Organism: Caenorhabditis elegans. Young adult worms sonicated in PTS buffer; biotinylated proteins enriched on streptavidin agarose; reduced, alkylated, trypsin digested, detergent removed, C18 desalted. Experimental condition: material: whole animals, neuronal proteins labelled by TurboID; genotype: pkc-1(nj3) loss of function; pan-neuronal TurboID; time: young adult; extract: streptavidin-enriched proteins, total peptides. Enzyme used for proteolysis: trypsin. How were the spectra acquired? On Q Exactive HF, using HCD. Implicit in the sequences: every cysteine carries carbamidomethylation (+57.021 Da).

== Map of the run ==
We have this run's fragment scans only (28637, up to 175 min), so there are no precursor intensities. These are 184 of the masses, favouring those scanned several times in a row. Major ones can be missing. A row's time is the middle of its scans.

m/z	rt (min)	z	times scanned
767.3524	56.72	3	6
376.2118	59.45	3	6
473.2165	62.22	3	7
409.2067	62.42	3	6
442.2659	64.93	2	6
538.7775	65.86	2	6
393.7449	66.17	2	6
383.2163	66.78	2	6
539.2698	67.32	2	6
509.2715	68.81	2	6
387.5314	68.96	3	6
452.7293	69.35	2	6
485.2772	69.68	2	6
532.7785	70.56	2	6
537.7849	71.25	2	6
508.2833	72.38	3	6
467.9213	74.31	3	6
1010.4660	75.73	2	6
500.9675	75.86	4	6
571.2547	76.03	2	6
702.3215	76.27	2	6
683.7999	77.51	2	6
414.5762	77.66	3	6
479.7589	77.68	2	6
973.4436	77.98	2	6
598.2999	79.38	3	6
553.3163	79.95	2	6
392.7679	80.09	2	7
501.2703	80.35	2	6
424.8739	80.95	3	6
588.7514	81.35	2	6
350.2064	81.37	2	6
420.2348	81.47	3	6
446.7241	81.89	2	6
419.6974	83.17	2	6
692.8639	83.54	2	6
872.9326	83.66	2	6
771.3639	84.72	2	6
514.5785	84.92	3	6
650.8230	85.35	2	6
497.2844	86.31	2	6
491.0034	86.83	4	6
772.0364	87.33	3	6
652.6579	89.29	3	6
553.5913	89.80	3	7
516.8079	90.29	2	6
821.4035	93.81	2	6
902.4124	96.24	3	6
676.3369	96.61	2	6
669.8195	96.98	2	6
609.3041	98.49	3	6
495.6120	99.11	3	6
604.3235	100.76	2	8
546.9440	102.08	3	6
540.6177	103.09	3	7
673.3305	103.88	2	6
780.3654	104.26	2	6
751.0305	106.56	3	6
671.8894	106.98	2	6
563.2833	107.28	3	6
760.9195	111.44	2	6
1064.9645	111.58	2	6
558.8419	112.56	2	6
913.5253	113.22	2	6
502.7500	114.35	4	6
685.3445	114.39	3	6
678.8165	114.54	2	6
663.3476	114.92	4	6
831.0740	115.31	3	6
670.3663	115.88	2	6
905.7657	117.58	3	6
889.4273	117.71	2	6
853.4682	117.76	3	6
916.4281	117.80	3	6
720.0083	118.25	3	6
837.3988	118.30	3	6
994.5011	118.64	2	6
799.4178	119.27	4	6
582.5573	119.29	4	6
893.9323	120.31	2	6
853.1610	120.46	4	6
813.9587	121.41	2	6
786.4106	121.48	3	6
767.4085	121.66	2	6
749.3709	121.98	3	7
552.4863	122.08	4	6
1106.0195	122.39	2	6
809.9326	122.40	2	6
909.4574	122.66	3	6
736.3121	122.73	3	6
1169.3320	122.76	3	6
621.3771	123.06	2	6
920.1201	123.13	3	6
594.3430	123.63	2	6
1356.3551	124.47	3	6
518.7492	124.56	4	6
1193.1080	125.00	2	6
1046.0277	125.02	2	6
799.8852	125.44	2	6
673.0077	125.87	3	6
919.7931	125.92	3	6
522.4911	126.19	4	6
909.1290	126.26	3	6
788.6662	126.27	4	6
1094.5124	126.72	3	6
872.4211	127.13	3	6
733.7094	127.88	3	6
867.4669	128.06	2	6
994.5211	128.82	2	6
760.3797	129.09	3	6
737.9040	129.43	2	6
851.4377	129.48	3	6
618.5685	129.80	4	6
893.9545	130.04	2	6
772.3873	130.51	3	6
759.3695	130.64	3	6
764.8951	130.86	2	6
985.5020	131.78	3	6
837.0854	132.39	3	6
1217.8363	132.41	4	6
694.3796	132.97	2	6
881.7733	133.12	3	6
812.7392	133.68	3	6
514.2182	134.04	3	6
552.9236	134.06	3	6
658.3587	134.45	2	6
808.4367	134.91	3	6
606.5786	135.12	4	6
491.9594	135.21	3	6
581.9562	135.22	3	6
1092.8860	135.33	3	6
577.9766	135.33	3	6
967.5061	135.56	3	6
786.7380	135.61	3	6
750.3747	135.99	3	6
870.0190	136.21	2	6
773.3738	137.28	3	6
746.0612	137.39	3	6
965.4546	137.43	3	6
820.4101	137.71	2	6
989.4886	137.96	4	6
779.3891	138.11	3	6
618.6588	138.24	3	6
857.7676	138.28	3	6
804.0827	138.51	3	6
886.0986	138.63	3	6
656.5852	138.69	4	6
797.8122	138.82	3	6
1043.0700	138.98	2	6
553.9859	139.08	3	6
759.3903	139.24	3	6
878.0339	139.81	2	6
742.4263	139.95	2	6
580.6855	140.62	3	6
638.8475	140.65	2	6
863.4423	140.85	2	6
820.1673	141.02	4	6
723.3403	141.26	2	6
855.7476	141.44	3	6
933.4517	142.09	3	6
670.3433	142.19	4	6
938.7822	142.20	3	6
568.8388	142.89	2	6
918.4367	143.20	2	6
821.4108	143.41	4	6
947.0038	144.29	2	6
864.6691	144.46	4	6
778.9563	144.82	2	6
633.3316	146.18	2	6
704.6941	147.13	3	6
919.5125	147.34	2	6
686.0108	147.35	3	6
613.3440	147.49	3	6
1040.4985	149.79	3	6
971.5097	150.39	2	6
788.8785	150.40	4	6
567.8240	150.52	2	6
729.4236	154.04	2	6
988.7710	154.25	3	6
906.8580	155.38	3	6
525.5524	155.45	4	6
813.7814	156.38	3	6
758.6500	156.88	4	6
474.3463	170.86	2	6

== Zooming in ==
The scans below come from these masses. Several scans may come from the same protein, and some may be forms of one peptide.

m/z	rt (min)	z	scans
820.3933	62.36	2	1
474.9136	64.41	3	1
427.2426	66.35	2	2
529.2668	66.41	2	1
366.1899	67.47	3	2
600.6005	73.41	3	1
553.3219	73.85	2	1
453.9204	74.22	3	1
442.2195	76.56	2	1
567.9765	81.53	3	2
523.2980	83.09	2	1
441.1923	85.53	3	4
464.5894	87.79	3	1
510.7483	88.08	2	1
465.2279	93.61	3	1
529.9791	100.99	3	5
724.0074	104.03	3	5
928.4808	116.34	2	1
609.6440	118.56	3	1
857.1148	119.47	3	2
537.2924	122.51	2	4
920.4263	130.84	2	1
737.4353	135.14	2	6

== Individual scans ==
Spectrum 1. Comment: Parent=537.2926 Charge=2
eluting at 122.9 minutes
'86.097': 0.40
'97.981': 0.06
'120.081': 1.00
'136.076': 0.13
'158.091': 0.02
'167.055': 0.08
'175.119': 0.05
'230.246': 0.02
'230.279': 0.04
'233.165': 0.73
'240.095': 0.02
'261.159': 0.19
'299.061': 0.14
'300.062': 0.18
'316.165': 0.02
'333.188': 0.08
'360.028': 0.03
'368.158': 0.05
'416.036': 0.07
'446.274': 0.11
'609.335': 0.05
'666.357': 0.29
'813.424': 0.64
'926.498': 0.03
Assigned peaks: 175.12 y1 | 333.19 y3 | 446.27 y4 | 609.34 y5 | 666.36 y6 | 813.42 y7 | 261.16 b2 | 158.09 y1-17 | 316.17 y3-17 | 233.17 a2 | 368.16 int FGY | 86.10 immonium L/I | 120.08 immonium F | 136.08 immonium Y
First choice: FLFGYLGTR
Estimated confidence: 0.99

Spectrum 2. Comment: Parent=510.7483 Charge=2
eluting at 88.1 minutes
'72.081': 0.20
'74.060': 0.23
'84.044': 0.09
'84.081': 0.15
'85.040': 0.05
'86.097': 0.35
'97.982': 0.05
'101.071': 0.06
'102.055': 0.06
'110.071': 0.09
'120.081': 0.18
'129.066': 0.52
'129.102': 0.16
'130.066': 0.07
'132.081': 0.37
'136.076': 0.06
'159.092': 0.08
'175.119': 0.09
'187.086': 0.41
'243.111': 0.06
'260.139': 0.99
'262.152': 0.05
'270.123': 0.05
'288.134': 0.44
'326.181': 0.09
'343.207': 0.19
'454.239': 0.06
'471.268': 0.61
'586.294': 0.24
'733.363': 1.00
Assigned peaks: 175.12 y1 | 343.21 y3 | 471.27 y4 | 586.29 y5 | 733.36 y6 | 288.13 b2 | 326.18 y3-17 | 454.24 y4-17 | 270.12 b2-18 | 74.06 a1 | 260.14 a2 | 84.04 immonium Q-17 | 101.07 immonium Q | 120.08 immonium F | 159.09 immonium W
First choice: TWFDQPAR
Estimated confidence: 0.99

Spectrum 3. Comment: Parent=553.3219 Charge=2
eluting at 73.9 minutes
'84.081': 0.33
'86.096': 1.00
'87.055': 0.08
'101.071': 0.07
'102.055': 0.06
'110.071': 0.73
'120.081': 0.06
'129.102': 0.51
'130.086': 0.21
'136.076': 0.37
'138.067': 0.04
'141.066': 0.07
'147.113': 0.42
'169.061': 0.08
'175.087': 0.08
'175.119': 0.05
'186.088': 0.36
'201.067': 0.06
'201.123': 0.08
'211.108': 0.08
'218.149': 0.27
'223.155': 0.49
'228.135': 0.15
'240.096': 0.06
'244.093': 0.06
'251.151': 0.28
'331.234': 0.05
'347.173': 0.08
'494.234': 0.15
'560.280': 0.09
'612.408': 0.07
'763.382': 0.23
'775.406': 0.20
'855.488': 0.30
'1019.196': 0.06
Assigned peaks: 147.11 y1 | 218.15 y2 | 331.23 y3 | 612.41 y6 | 855.49 y8 | 251.15 b2 | 494.23 b4 | 775.41 b7 | 129.10 y1-18 | 130.09 y1-17 | 201.12 y2-17 | 223.16 a2 | 228.14 int IN | 244.09 int NE | 84.08 immonium K-17 | 86.10 immonium L/I | 87.06 immonium N | 102.06 immonium E | 110.07 immonium H
First choice: HINEPLAIAK
Estimated confidence: 0.99

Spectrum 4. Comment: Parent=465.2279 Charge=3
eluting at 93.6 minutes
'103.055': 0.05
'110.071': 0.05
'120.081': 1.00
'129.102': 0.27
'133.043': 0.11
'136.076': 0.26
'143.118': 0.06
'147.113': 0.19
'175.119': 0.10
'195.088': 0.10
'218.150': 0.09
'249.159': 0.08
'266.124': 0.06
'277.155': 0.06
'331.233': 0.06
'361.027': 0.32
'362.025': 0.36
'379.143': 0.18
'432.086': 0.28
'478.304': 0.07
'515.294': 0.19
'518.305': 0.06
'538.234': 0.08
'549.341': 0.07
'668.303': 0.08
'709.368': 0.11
Assigned peaks: 147.11 y1 | 218.15 y2 | 331.23 y3 | 478.30 y4 | 549.34 y5 | 709.37 y6 | 195.09 b2 | 266.12 b3 | 538.23 b6 | 129.10 y1-18 | 379.14 int FCA | 110.07 immonium H | 120.08 immonium F | 133.04 immonium C(cam)
First choice: GHAGQSFCAFLAK
Estimated confidence: 0.99

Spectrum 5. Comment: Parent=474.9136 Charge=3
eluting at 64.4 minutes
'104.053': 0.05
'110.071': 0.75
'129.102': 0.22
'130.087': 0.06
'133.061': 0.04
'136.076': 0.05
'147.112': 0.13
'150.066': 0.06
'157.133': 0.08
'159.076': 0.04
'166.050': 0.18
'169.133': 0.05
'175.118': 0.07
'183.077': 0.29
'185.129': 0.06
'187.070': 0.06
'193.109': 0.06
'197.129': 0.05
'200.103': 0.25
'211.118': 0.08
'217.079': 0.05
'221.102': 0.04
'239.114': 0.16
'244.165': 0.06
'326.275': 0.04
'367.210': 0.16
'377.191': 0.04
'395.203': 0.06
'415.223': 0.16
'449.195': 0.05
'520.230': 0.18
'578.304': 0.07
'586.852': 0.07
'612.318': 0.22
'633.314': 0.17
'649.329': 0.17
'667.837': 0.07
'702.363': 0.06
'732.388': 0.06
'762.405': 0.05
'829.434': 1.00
Assigned peaks: 175.12 y1 | 449.20 y3 | 520.23 y4 | 633.31 y5 | 732.39 y6 | 829.43 y7 | 415.22 y7^2+ | 612.32 y11^2+ | 200.10 b2 | 667.84 y12-17^2+ | 183.08 b2-17 | 239.11 b3-18 | 157.13 int LA-28 | 169.13 int PV-28 | 185.13 int LA | 197.13 int PV | 395.20 int GVTH | 110.07 immonium H
First choice: AQGVTHPVLANCR
Estimated confidence: 0.99

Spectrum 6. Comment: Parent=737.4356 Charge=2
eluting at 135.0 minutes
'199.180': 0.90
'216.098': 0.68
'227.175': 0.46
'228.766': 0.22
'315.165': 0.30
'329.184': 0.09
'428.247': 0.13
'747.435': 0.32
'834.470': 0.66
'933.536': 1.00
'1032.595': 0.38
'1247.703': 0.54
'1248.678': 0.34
Assigned peaks: 747.44 y7 | 834.47 y8 | 933.54 y9 | 1032.60 y10 | 1247.70 y12 | 227.18 b2 | 199.18 a2 | 216.10 int SQ | 315.17 int SQV | 329.18 int ISQ | 428.25 int ISQV
First choice: IISQVVSSITASLR
Estimated confidence: 0.90

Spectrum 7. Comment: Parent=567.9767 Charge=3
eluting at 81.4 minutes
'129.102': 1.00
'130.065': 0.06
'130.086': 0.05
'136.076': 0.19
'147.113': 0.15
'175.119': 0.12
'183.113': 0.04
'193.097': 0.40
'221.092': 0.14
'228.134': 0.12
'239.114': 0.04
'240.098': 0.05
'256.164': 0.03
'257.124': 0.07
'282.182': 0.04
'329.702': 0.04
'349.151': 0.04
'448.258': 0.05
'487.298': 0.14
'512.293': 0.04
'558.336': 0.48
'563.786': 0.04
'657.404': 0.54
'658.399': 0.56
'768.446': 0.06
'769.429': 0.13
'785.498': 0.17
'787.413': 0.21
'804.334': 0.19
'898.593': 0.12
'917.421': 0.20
Assigned peaks: 175.12 y1 | 487.30 y4 | 558.34 y5 | 657.40 y6 | 785.50 y7 | 787.41 y15^2+ | 804.33 b8 | 917.42 b9 | 563.79 b11-18^2+
First choice: KGDSSAEELKVAAQLR
Estimated confidence: 0.90

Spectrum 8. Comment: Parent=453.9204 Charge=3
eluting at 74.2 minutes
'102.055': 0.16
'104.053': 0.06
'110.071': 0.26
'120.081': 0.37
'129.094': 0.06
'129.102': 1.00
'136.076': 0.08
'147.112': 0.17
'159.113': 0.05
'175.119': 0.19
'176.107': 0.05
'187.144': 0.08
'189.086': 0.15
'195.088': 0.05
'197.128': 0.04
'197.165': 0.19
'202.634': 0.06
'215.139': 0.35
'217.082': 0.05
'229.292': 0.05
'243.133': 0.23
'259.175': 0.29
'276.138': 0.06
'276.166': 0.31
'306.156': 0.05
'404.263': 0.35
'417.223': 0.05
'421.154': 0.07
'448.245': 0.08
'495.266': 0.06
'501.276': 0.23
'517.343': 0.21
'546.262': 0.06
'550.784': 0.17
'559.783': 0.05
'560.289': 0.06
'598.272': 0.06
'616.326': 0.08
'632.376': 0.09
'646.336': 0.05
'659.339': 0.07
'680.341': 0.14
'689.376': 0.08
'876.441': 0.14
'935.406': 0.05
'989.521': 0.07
Assigned peaks: 175.12 y1 | 276.17 y2 | 404.26 y3 | 202.63 y3^2+ | 517.34 y4 | 259.18 y4^2+ | 632.38 y5 | 876.44 y7 | 989.52 y8 | 495.27 y8^2+ | 559.78 y9^2+ | 616.33 y10^2+ | 550.78 y9-18^2+ | 448.25 p-17^3+ | 102.06 immonium E | 560.29 y9^2+ 13C
First choice: KIELDEDLKTR
Estimated confidence: 0.99

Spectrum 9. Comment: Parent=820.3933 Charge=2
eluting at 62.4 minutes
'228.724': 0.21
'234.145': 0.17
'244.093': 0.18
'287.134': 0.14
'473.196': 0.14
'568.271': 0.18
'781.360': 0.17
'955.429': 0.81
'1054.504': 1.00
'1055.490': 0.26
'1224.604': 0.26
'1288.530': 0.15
Assigned peaks: 234.15 y2 | 781.36 y8 | 955.43 y10 | 1054.50 y11 | 1224.60 y13 | 244.09 b3 | 473.20 b6 | 568.27 b7-18 | 287.13 int GATG
First choice: ADGATGIVSSSNSSTASK
Estimated confidence: 0.90

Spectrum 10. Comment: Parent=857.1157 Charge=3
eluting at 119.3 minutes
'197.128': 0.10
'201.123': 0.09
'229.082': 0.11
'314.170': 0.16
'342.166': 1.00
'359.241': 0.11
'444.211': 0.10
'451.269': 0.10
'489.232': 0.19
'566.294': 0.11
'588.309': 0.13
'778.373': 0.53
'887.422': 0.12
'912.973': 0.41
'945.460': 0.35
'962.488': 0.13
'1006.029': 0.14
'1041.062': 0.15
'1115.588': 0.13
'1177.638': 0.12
Assigned peaks: 359.24 y3 | 588.31 y6 | 945.46 y9 | 912.97 y17^2+ | 1041.06 y20^2+ | 229.08 b2 | 342.17 b3 | 489.23 b4 | 314.17 a3 | 444.21 int EGKE
First choice: (+42.01)-ADLFAGKPLINQEGKELDGGDALR
Estimated confidence: 0.90

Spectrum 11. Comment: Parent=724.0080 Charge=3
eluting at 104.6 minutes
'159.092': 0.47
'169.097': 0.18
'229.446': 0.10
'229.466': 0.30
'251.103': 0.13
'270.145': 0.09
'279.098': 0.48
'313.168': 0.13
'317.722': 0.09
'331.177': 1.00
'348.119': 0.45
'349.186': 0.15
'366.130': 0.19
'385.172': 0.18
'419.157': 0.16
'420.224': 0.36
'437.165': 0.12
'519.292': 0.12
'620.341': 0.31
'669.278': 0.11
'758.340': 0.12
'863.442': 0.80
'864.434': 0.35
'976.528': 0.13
Assigned peaks: 758.34 y15^2+ | 864.43 y17^2+ | 863.44 b8 | 976.53 b9
First choice: (-17.03)-QHHGIVHALCSADPSGGTQSK
Estimated confidence: 0.60
Alternative assignments: something unlisted (0.40)

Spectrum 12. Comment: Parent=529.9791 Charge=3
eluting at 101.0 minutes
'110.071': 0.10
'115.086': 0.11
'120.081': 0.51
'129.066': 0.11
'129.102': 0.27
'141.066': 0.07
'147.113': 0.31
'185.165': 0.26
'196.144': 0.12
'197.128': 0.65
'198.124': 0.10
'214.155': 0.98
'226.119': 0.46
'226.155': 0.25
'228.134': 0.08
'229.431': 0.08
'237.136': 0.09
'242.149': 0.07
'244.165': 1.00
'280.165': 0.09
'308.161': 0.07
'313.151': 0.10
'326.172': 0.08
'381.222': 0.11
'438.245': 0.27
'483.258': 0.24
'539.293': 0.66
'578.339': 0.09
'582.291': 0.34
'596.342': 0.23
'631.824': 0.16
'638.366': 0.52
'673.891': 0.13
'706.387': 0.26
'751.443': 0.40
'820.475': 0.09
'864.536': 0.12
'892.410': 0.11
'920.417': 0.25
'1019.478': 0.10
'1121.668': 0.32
Assigned peaks: 147.11 y1 | 381.22 y3 | 438.25 y4 | 539.29 y5 | 638.37 y6 | 751.44 y7 | 864.54 y8 | 1121.67 y11 | 673.89 y13^2+ | 242.15 b2 | 129.10 y1-18 | 706.39 b7-18 | 214.16 a2 | 198.12 int PQ-28 | 226.12 int PQ | 313.15 int PQS | 483.26 int PQSGL | 596.34 int PQSGLL | 110.07 immonium H
First choice: QLPQSGLLLVTGPHK
Estimated confidence: 0.90
Alternative assignments: QLPQSGLLLVTGHPK (0.05)

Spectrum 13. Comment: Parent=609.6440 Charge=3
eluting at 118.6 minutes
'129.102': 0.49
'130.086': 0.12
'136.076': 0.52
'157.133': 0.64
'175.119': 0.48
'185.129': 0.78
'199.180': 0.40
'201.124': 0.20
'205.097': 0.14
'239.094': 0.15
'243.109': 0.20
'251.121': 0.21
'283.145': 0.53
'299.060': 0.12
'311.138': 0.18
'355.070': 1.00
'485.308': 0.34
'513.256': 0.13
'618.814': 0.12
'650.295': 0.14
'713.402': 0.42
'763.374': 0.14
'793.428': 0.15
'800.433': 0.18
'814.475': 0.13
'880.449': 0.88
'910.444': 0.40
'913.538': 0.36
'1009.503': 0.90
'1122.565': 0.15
Assigned peaks: 175.12 y1 | 793.43 y6 | 880.45 y7 | 1009.50 y8 | 1122.57 y9 | 618.81 y10^2+ | 185.13 b2 | 157.13 a2 | 243.11 int GAN
First choice: LAMFGANIESFEDVKR
Estimated confidence: 0.90

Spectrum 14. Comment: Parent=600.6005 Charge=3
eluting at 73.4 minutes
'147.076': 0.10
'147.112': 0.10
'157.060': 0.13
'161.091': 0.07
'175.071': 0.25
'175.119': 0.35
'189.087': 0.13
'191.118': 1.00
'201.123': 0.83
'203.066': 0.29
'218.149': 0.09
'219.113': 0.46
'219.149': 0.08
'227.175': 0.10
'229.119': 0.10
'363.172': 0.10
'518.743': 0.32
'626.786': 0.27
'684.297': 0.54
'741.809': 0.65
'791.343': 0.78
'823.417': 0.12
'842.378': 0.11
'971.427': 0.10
Assigned peaks: 175.12 y1 | 518.74 y8^2+ | 626.79 y10^2+ | 684.30 y11^2+ | 741.81 y12^2+ | 791.34 y13^2+ | 219.11 b2 | 191.12 a2
First choice: AFVDDTDTETMRNER
Estimated confidence: 0.90

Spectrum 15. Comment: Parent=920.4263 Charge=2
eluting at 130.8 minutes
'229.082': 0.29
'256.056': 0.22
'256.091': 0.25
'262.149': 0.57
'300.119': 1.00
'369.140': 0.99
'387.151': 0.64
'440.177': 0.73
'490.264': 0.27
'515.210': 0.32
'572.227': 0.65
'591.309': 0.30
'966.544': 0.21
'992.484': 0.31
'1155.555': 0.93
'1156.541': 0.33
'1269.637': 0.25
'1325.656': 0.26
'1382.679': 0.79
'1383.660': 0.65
Assigned peaks: 262.15 y2 | 490.26 y4 | 591.31 y5 | 992.48 y8 | 1155.56 y9 | 1325.66 y11 | 1382.68 y12 | 229.08 b2 | 300.12 b3 | 387.15 b4 | 515.21 b6 | 572.23 b7 | 369.14 b4-18 | 440.18 b5-18
First choice: (+42.01)-ADASAGGLYQCLTDISR
Estimated confidence: 0.99

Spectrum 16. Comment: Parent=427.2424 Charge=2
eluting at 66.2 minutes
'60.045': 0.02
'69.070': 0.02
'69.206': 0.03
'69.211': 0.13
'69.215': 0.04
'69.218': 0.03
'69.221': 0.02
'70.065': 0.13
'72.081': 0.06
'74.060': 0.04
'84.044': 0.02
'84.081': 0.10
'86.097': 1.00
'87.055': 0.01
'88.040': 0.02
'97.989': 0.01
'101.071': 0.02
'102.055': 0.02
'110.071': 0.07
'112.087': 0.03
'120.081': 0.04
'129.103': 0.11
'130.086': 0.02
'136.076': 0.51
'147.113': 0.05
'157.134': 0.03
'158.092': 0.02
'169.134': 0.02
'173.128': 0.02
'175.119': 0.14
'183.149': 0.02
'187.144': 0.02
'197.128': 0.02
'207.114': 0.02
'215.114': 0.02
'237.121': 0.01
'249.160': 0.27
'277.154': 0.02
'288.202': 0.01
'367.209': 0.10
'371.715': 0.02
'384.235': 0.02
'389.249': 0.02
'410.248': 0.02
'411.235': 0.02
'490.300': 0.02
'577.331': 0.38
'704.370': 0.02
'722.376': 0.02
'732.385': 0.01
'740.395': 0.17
Assigned peaks: 175.12 y1 | 288.20 y2 | 389.25 y3 | 490.30 y4 | 577.33 y5 | 740.40 y6 | 277.15 b2 | 158.09 y1-17 | 722.38 y6-18 | 249.16 a2 | 60.05 immonium S | 74.06 immonium T | 86.10 immonium L/I | 112.09 immonium R-17 | 136.08 immonium Y
First choice: IYSTTIR
Estimated confidence: 0.99

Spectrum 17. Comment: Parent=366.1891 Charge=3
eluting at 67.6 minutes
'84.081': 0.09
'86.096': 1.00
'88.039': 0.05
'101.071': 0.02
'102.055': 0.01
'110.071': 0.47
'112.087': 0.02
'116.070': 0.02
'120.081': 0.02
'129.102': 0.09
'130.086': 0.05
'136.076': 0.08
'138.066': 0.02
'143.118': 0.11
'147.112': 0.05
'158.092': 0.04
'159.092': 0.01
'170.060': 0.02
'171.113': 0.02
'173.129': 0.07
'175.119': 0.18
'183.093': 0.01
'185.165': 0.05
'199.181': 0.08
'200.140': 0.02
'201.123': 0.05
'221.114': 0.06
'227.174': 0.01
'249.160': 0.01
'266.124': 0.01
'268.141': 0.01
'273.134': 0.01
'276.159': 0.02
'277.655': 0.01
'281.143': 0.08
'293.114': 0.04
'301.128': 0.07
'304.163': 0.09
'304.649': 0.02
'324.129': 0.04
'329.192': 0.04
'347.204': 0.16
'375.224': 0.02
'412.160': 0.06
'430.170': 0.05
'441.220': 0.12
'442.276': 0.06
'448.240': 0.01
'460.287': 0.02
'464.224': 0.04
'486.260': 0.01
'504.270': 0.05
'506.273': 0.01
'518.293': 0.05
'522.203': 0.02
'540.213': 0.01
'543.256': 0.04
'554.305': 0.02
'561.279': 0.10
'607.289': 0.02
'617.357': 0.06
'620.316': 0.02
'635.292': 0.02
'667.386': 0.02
Assigned peaks: 175.12 y1 | 304.16 y2 | 441.22 y3 | 221.11 y3^2+ | 554.31 y4 | 277.66 y4^2+ | 667.39 y5 | 301.13 b2 | 430.17 b3 | 543.26 b4 | 158.09 y1-17 | 412.16 b3-18 | 273.13 a2 | 199.18 int LL-28 | 227.17 int LL | 293.11 int YE | 86.10 immonium L/I | 102.06 immonium E | 110.07 immonium H | 112.09 immonium R-17 | 136.08 immonium Y
First choice: HYELLHER
Estimated confidence: 0.99

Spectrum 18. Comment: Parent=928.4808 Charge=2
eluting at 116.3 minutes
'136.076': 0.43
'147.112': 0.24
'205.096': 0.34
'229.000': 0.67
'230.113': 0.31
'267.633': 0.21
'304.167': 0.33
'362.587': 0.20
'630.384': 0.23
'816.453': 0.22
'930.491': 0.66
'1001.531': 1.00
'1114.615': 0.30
Assigned peaks: 147.11 y1 | 630.38 y5 | 816.45 y7 | 930.49 y8 | 1001.53 y9 | 1114.62 y10 | 205.10 b2 | 304.17 b3 | 136.08 immonium Y
First choice: FGVTSSYLANADELQIK
Estimated confidence: 0.90

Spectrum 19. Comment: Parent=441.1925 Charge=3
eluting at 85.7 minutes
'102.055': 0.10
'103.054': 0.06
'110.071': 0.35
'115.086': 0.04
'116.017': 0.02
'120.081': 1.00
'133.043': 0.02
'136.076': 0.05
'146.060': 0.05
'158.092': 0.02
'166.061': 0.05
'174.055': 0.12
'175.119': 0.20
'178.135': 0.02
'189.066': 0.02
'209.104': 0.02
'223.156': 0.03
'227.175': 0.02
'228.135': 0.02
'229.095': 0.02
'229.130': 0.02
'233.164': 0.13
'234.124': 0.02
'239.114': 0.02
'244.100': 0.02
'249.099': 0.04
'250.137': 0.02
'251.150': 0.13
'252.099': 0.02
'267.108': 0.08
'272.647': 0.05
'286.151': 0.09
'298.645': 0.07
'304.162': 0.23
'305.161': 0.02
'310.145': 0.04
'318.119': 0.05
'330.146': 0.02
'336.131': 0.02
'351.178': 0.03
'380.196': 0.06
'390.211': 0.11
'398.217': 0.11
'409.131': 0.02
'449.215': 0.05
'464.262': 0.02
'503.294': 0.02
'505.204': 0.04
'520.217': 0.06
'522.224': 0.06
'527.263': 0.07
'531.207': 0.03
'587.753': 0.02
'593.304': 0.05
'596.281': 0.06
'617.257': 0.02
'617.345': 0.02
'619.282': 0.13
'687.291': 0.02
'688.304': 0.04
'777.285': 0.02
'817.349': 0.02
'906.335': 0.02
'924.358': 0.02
Assigned peaks: none made
First choice: no reliable match

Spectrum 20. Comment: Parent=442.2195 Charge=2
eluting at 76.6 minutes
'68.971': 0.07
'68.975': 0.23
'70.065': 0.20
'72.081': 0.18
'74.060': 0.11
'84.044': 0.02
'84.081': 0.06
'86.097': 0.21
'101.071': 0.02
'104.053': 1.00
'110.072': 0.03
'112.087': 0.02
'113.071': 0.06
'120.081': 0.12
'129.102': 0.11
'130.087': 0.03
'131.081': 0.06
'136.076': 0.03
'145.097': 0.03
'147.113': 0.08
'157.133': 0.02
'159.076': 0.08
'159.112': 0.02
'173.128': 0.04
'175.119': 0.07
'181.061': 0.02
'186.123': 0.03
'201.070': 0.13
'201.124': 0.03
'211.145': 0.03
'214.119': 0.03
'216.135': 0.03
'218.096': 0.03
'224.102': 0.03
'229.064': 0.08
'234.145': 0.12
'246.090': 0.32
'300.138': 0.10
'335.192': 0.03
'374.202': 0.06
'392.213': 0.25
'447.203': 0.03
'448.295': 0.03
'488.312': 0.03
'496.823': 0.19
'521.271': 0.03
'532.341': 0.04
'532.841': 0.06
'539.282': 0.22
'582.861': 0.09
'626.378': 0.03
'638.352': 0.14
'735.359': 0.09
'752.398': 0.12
Assigned peaks: 147.11 y1 | 234.15 y2 | 335.19 y3 | 392.21 y4 | 539.28 y5 | 638.35 y6 | 752.40 y7 | 246.09 b2 | 129.10 y1-18 | 130.09 y1-17 | 216.14 y2-18 | 374.20 y4-18 | 521.27 y5-18 | 229.06 b2-17 | 218.10 a2 | 131.08 int GT-28 | 159.08 int GT | 186.12 int NV-28 | 214.12 int NV | 72.08 immonium V | 74.06 immonium T | 84.08 immonium K-17 | 104.05 immonium M | 120.08 immonium F
First choice: MNVFGTSK
Estimated confidence: 0.99

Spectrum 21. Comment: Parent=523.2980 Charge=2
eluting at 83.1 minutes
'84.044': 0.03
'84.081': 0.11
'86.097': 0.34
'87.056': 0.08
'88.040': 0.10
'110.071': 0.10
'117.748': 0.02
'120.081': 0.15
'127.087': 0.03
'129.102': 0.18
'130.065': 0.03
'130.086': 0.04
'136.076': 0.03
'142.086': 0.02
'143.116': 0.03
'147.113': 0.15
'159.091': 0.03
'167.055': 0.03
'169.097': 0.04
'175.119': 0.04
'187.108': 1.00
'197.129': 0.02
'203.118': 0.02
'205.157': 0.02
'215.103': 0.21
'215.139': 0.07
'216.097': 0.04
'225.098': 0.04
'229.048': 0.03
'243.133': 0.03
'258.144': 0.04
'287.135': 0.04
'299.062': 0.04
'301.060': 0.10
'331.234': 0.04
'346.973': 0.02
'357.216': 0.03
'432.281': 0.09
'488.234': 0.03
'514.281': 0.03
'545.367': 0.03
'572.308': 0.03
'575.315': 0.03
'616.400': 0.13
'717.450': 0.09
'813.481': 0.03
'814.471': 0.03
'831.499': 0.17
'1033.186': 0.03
Assigned peaks: 147.11 y1 | 331.23 y3 | 432.28 y4 | 545.37 y5 | 616.40 y6 | 717.45 y7 | 831.50 y8 | 215.10 b2 | 129.10 y1-18 | 130.09 y1-17 | 813.48 y8-18 | 814.47 y8-17 | 88.04 a1 | 187.11 a2 | 197.13 int IT-18 | 215.14 int IT | 216.10 int NT | 287.14 int NTA | 357.22 int AITA | 84.08 immonium K-17 | 86.10 immonium L/I | 87.06 immonium N
First choice: DVNTAITAIK
Estimated confidence: 0.99

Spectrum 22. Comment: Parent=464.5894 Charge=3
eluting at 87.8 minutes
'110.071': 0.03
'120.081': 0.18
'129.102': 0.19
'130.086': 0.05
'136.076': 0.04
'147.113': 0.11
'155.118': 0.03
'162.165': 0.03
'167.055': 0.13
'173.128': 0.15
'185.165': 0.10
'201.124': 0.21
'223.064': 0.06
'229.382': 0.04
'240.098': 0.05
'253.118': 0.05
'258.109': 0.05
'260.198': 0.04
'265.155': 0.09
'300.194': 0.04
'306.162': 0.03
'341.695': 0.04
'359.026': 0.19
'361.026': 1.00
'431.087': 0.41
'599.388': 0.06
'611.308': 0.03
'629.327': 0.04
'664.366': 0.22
Assigned peaks: 147.11 y1 | 260.20 y2 | 664.37 y5 | 629.33 b6 | 129.10 y1-18 | 130.09 y1-17 | 611.31 b6-18 | 306.16 b6-18^2+ | 120.08 immonium F
First choice: KVAENSVEQFIK
Estimated confidence: 0.90

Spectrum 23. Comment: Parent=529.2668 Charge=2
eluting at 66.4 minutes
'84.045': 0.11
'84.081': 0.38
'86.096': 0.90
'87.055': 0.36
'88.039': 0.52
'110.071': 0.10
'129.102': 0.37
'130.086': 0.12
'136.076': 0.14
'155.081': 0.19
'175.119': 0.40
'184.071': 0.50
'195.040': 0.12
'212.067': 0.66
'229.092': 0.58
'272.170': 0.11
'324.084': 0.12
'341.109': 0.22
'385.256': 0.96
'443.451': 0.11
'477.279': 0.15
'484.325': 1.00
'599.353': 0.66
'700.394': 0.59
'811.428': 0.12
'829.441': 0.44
Assigned peaks: 175.12 y1 | 385.26 y3 | 484.33 y4 | 599.35 y5 | 700.39 y6 | 829.44 y7 | 229.09 b2 | 811.43 y7-18 | 212.07 b2-17 | 341.11 b3-17 | 87.06 a1 | 84.05 immonium E-18 | 86.10 immonium L/I | 88.04 immonium D
First choice: NNETDVPLR
Estimated confidence: 0.99

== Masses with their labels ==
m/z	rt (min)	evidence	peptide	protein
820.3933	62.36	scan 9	ADGATGIVSSSNSSTASK	unc-43
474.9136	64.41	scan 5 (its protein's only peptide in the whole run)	AQGVTHPVLANCR	ads-1 (rests on one peptide)
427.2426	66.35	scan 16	IYSTTIR	sca-1
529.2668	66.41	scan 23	NNETDVPLR	abce-1
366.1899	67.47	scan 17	HYELLHER	mthf-1
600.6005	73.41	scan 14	AFVDDTDTETMRNER	ears-1
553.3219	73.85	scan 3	HINEPLAIAK	glutamate synthase (NADH) (K8F7V7)
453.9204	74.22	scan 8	KIELDEDLKTR	glutamate synthase (NADH) (K8F7V7)
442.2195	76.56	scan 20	MNVFGTSK	sca-1
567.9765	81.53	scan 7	KGDSSAEELKVAAQLR	rpl-13
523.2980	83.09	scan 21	DVNTAITAIK	a variant or close relative of tba-2
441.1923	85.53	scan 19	unknown	-
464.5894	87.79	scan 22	KVAENSVEQFIK	erfa-1
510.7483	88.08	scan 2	TWFDQPAR	rpl-13
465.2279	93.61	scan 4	GHAGQSFCAFLAK	glutamate synthase (NADH) (K8F7V7)
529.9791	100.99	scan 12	QLPQSGLLLVTGPHK	rpl-6
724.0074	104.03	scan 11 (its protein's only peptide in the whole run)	(-17.03)-QHHGIVHALCSADPSGGTQSK (uncertain)	clec-170, if the peptide is right (rests on one peptide)
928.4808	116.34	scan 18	FGVTSSYLANADELQIK	glutamate synthase (NADH) (K8F7V7)
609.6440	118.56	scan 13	LAMFGANIESFEDVKR	mthf-1
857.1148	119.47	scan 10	(+42.01)-ADLFAGKPLINQEGKELDGGDALR	C35B1.5
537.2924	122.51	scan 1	FLFGYLGTR	rpl-6
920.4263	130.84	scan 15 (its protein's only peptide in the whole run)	(+42.01)-ADASAGGLYQCLTDISR	srpa-72 (rests on one peptide)
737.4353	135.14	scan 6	IISQVVSSITASLR	tba-2

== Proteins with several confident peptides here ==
- Scans 1 and 12: 2 peptides of Large ribosomal subunit protein eL6 (rpl-6, P47991). These scans cover residues 94-108 and 195-203 of its 217 residues.
- Scans 2 and 7: 2 peptides of Large ribosomal subunit protein eL13 (rpl-13, P91128). These scans cover residues 24-31 and 136-151 of its 207 residues.
- Scans 3, 4, 8 and 18: 4 peptides of glutamate synthase (NADH) (CELE_W07E11.1, K8F7V7). These scans cover residues 425-435, 854-863, 984-1000 and 1345-1357 of its 2185 residues.
- Scans 6 and 21: 2 peptides of Tubulin alpha-2 chain (tba-2, P34690) or of its close relatives.
- Scans 13 and 17: 2 peptides of Probable methylenetetrahydrofolate reductase (NADPH) (mthf-1, Q17693). These scans cover residues 54-61 and 432-447 of its 663 residues.
- Scans 16 and 20: 2 peptides of Calcium-transporting ATPase (sca-1, G5EEK8). These scans cover residues 170-176 and 456-463 of its 1059 residues.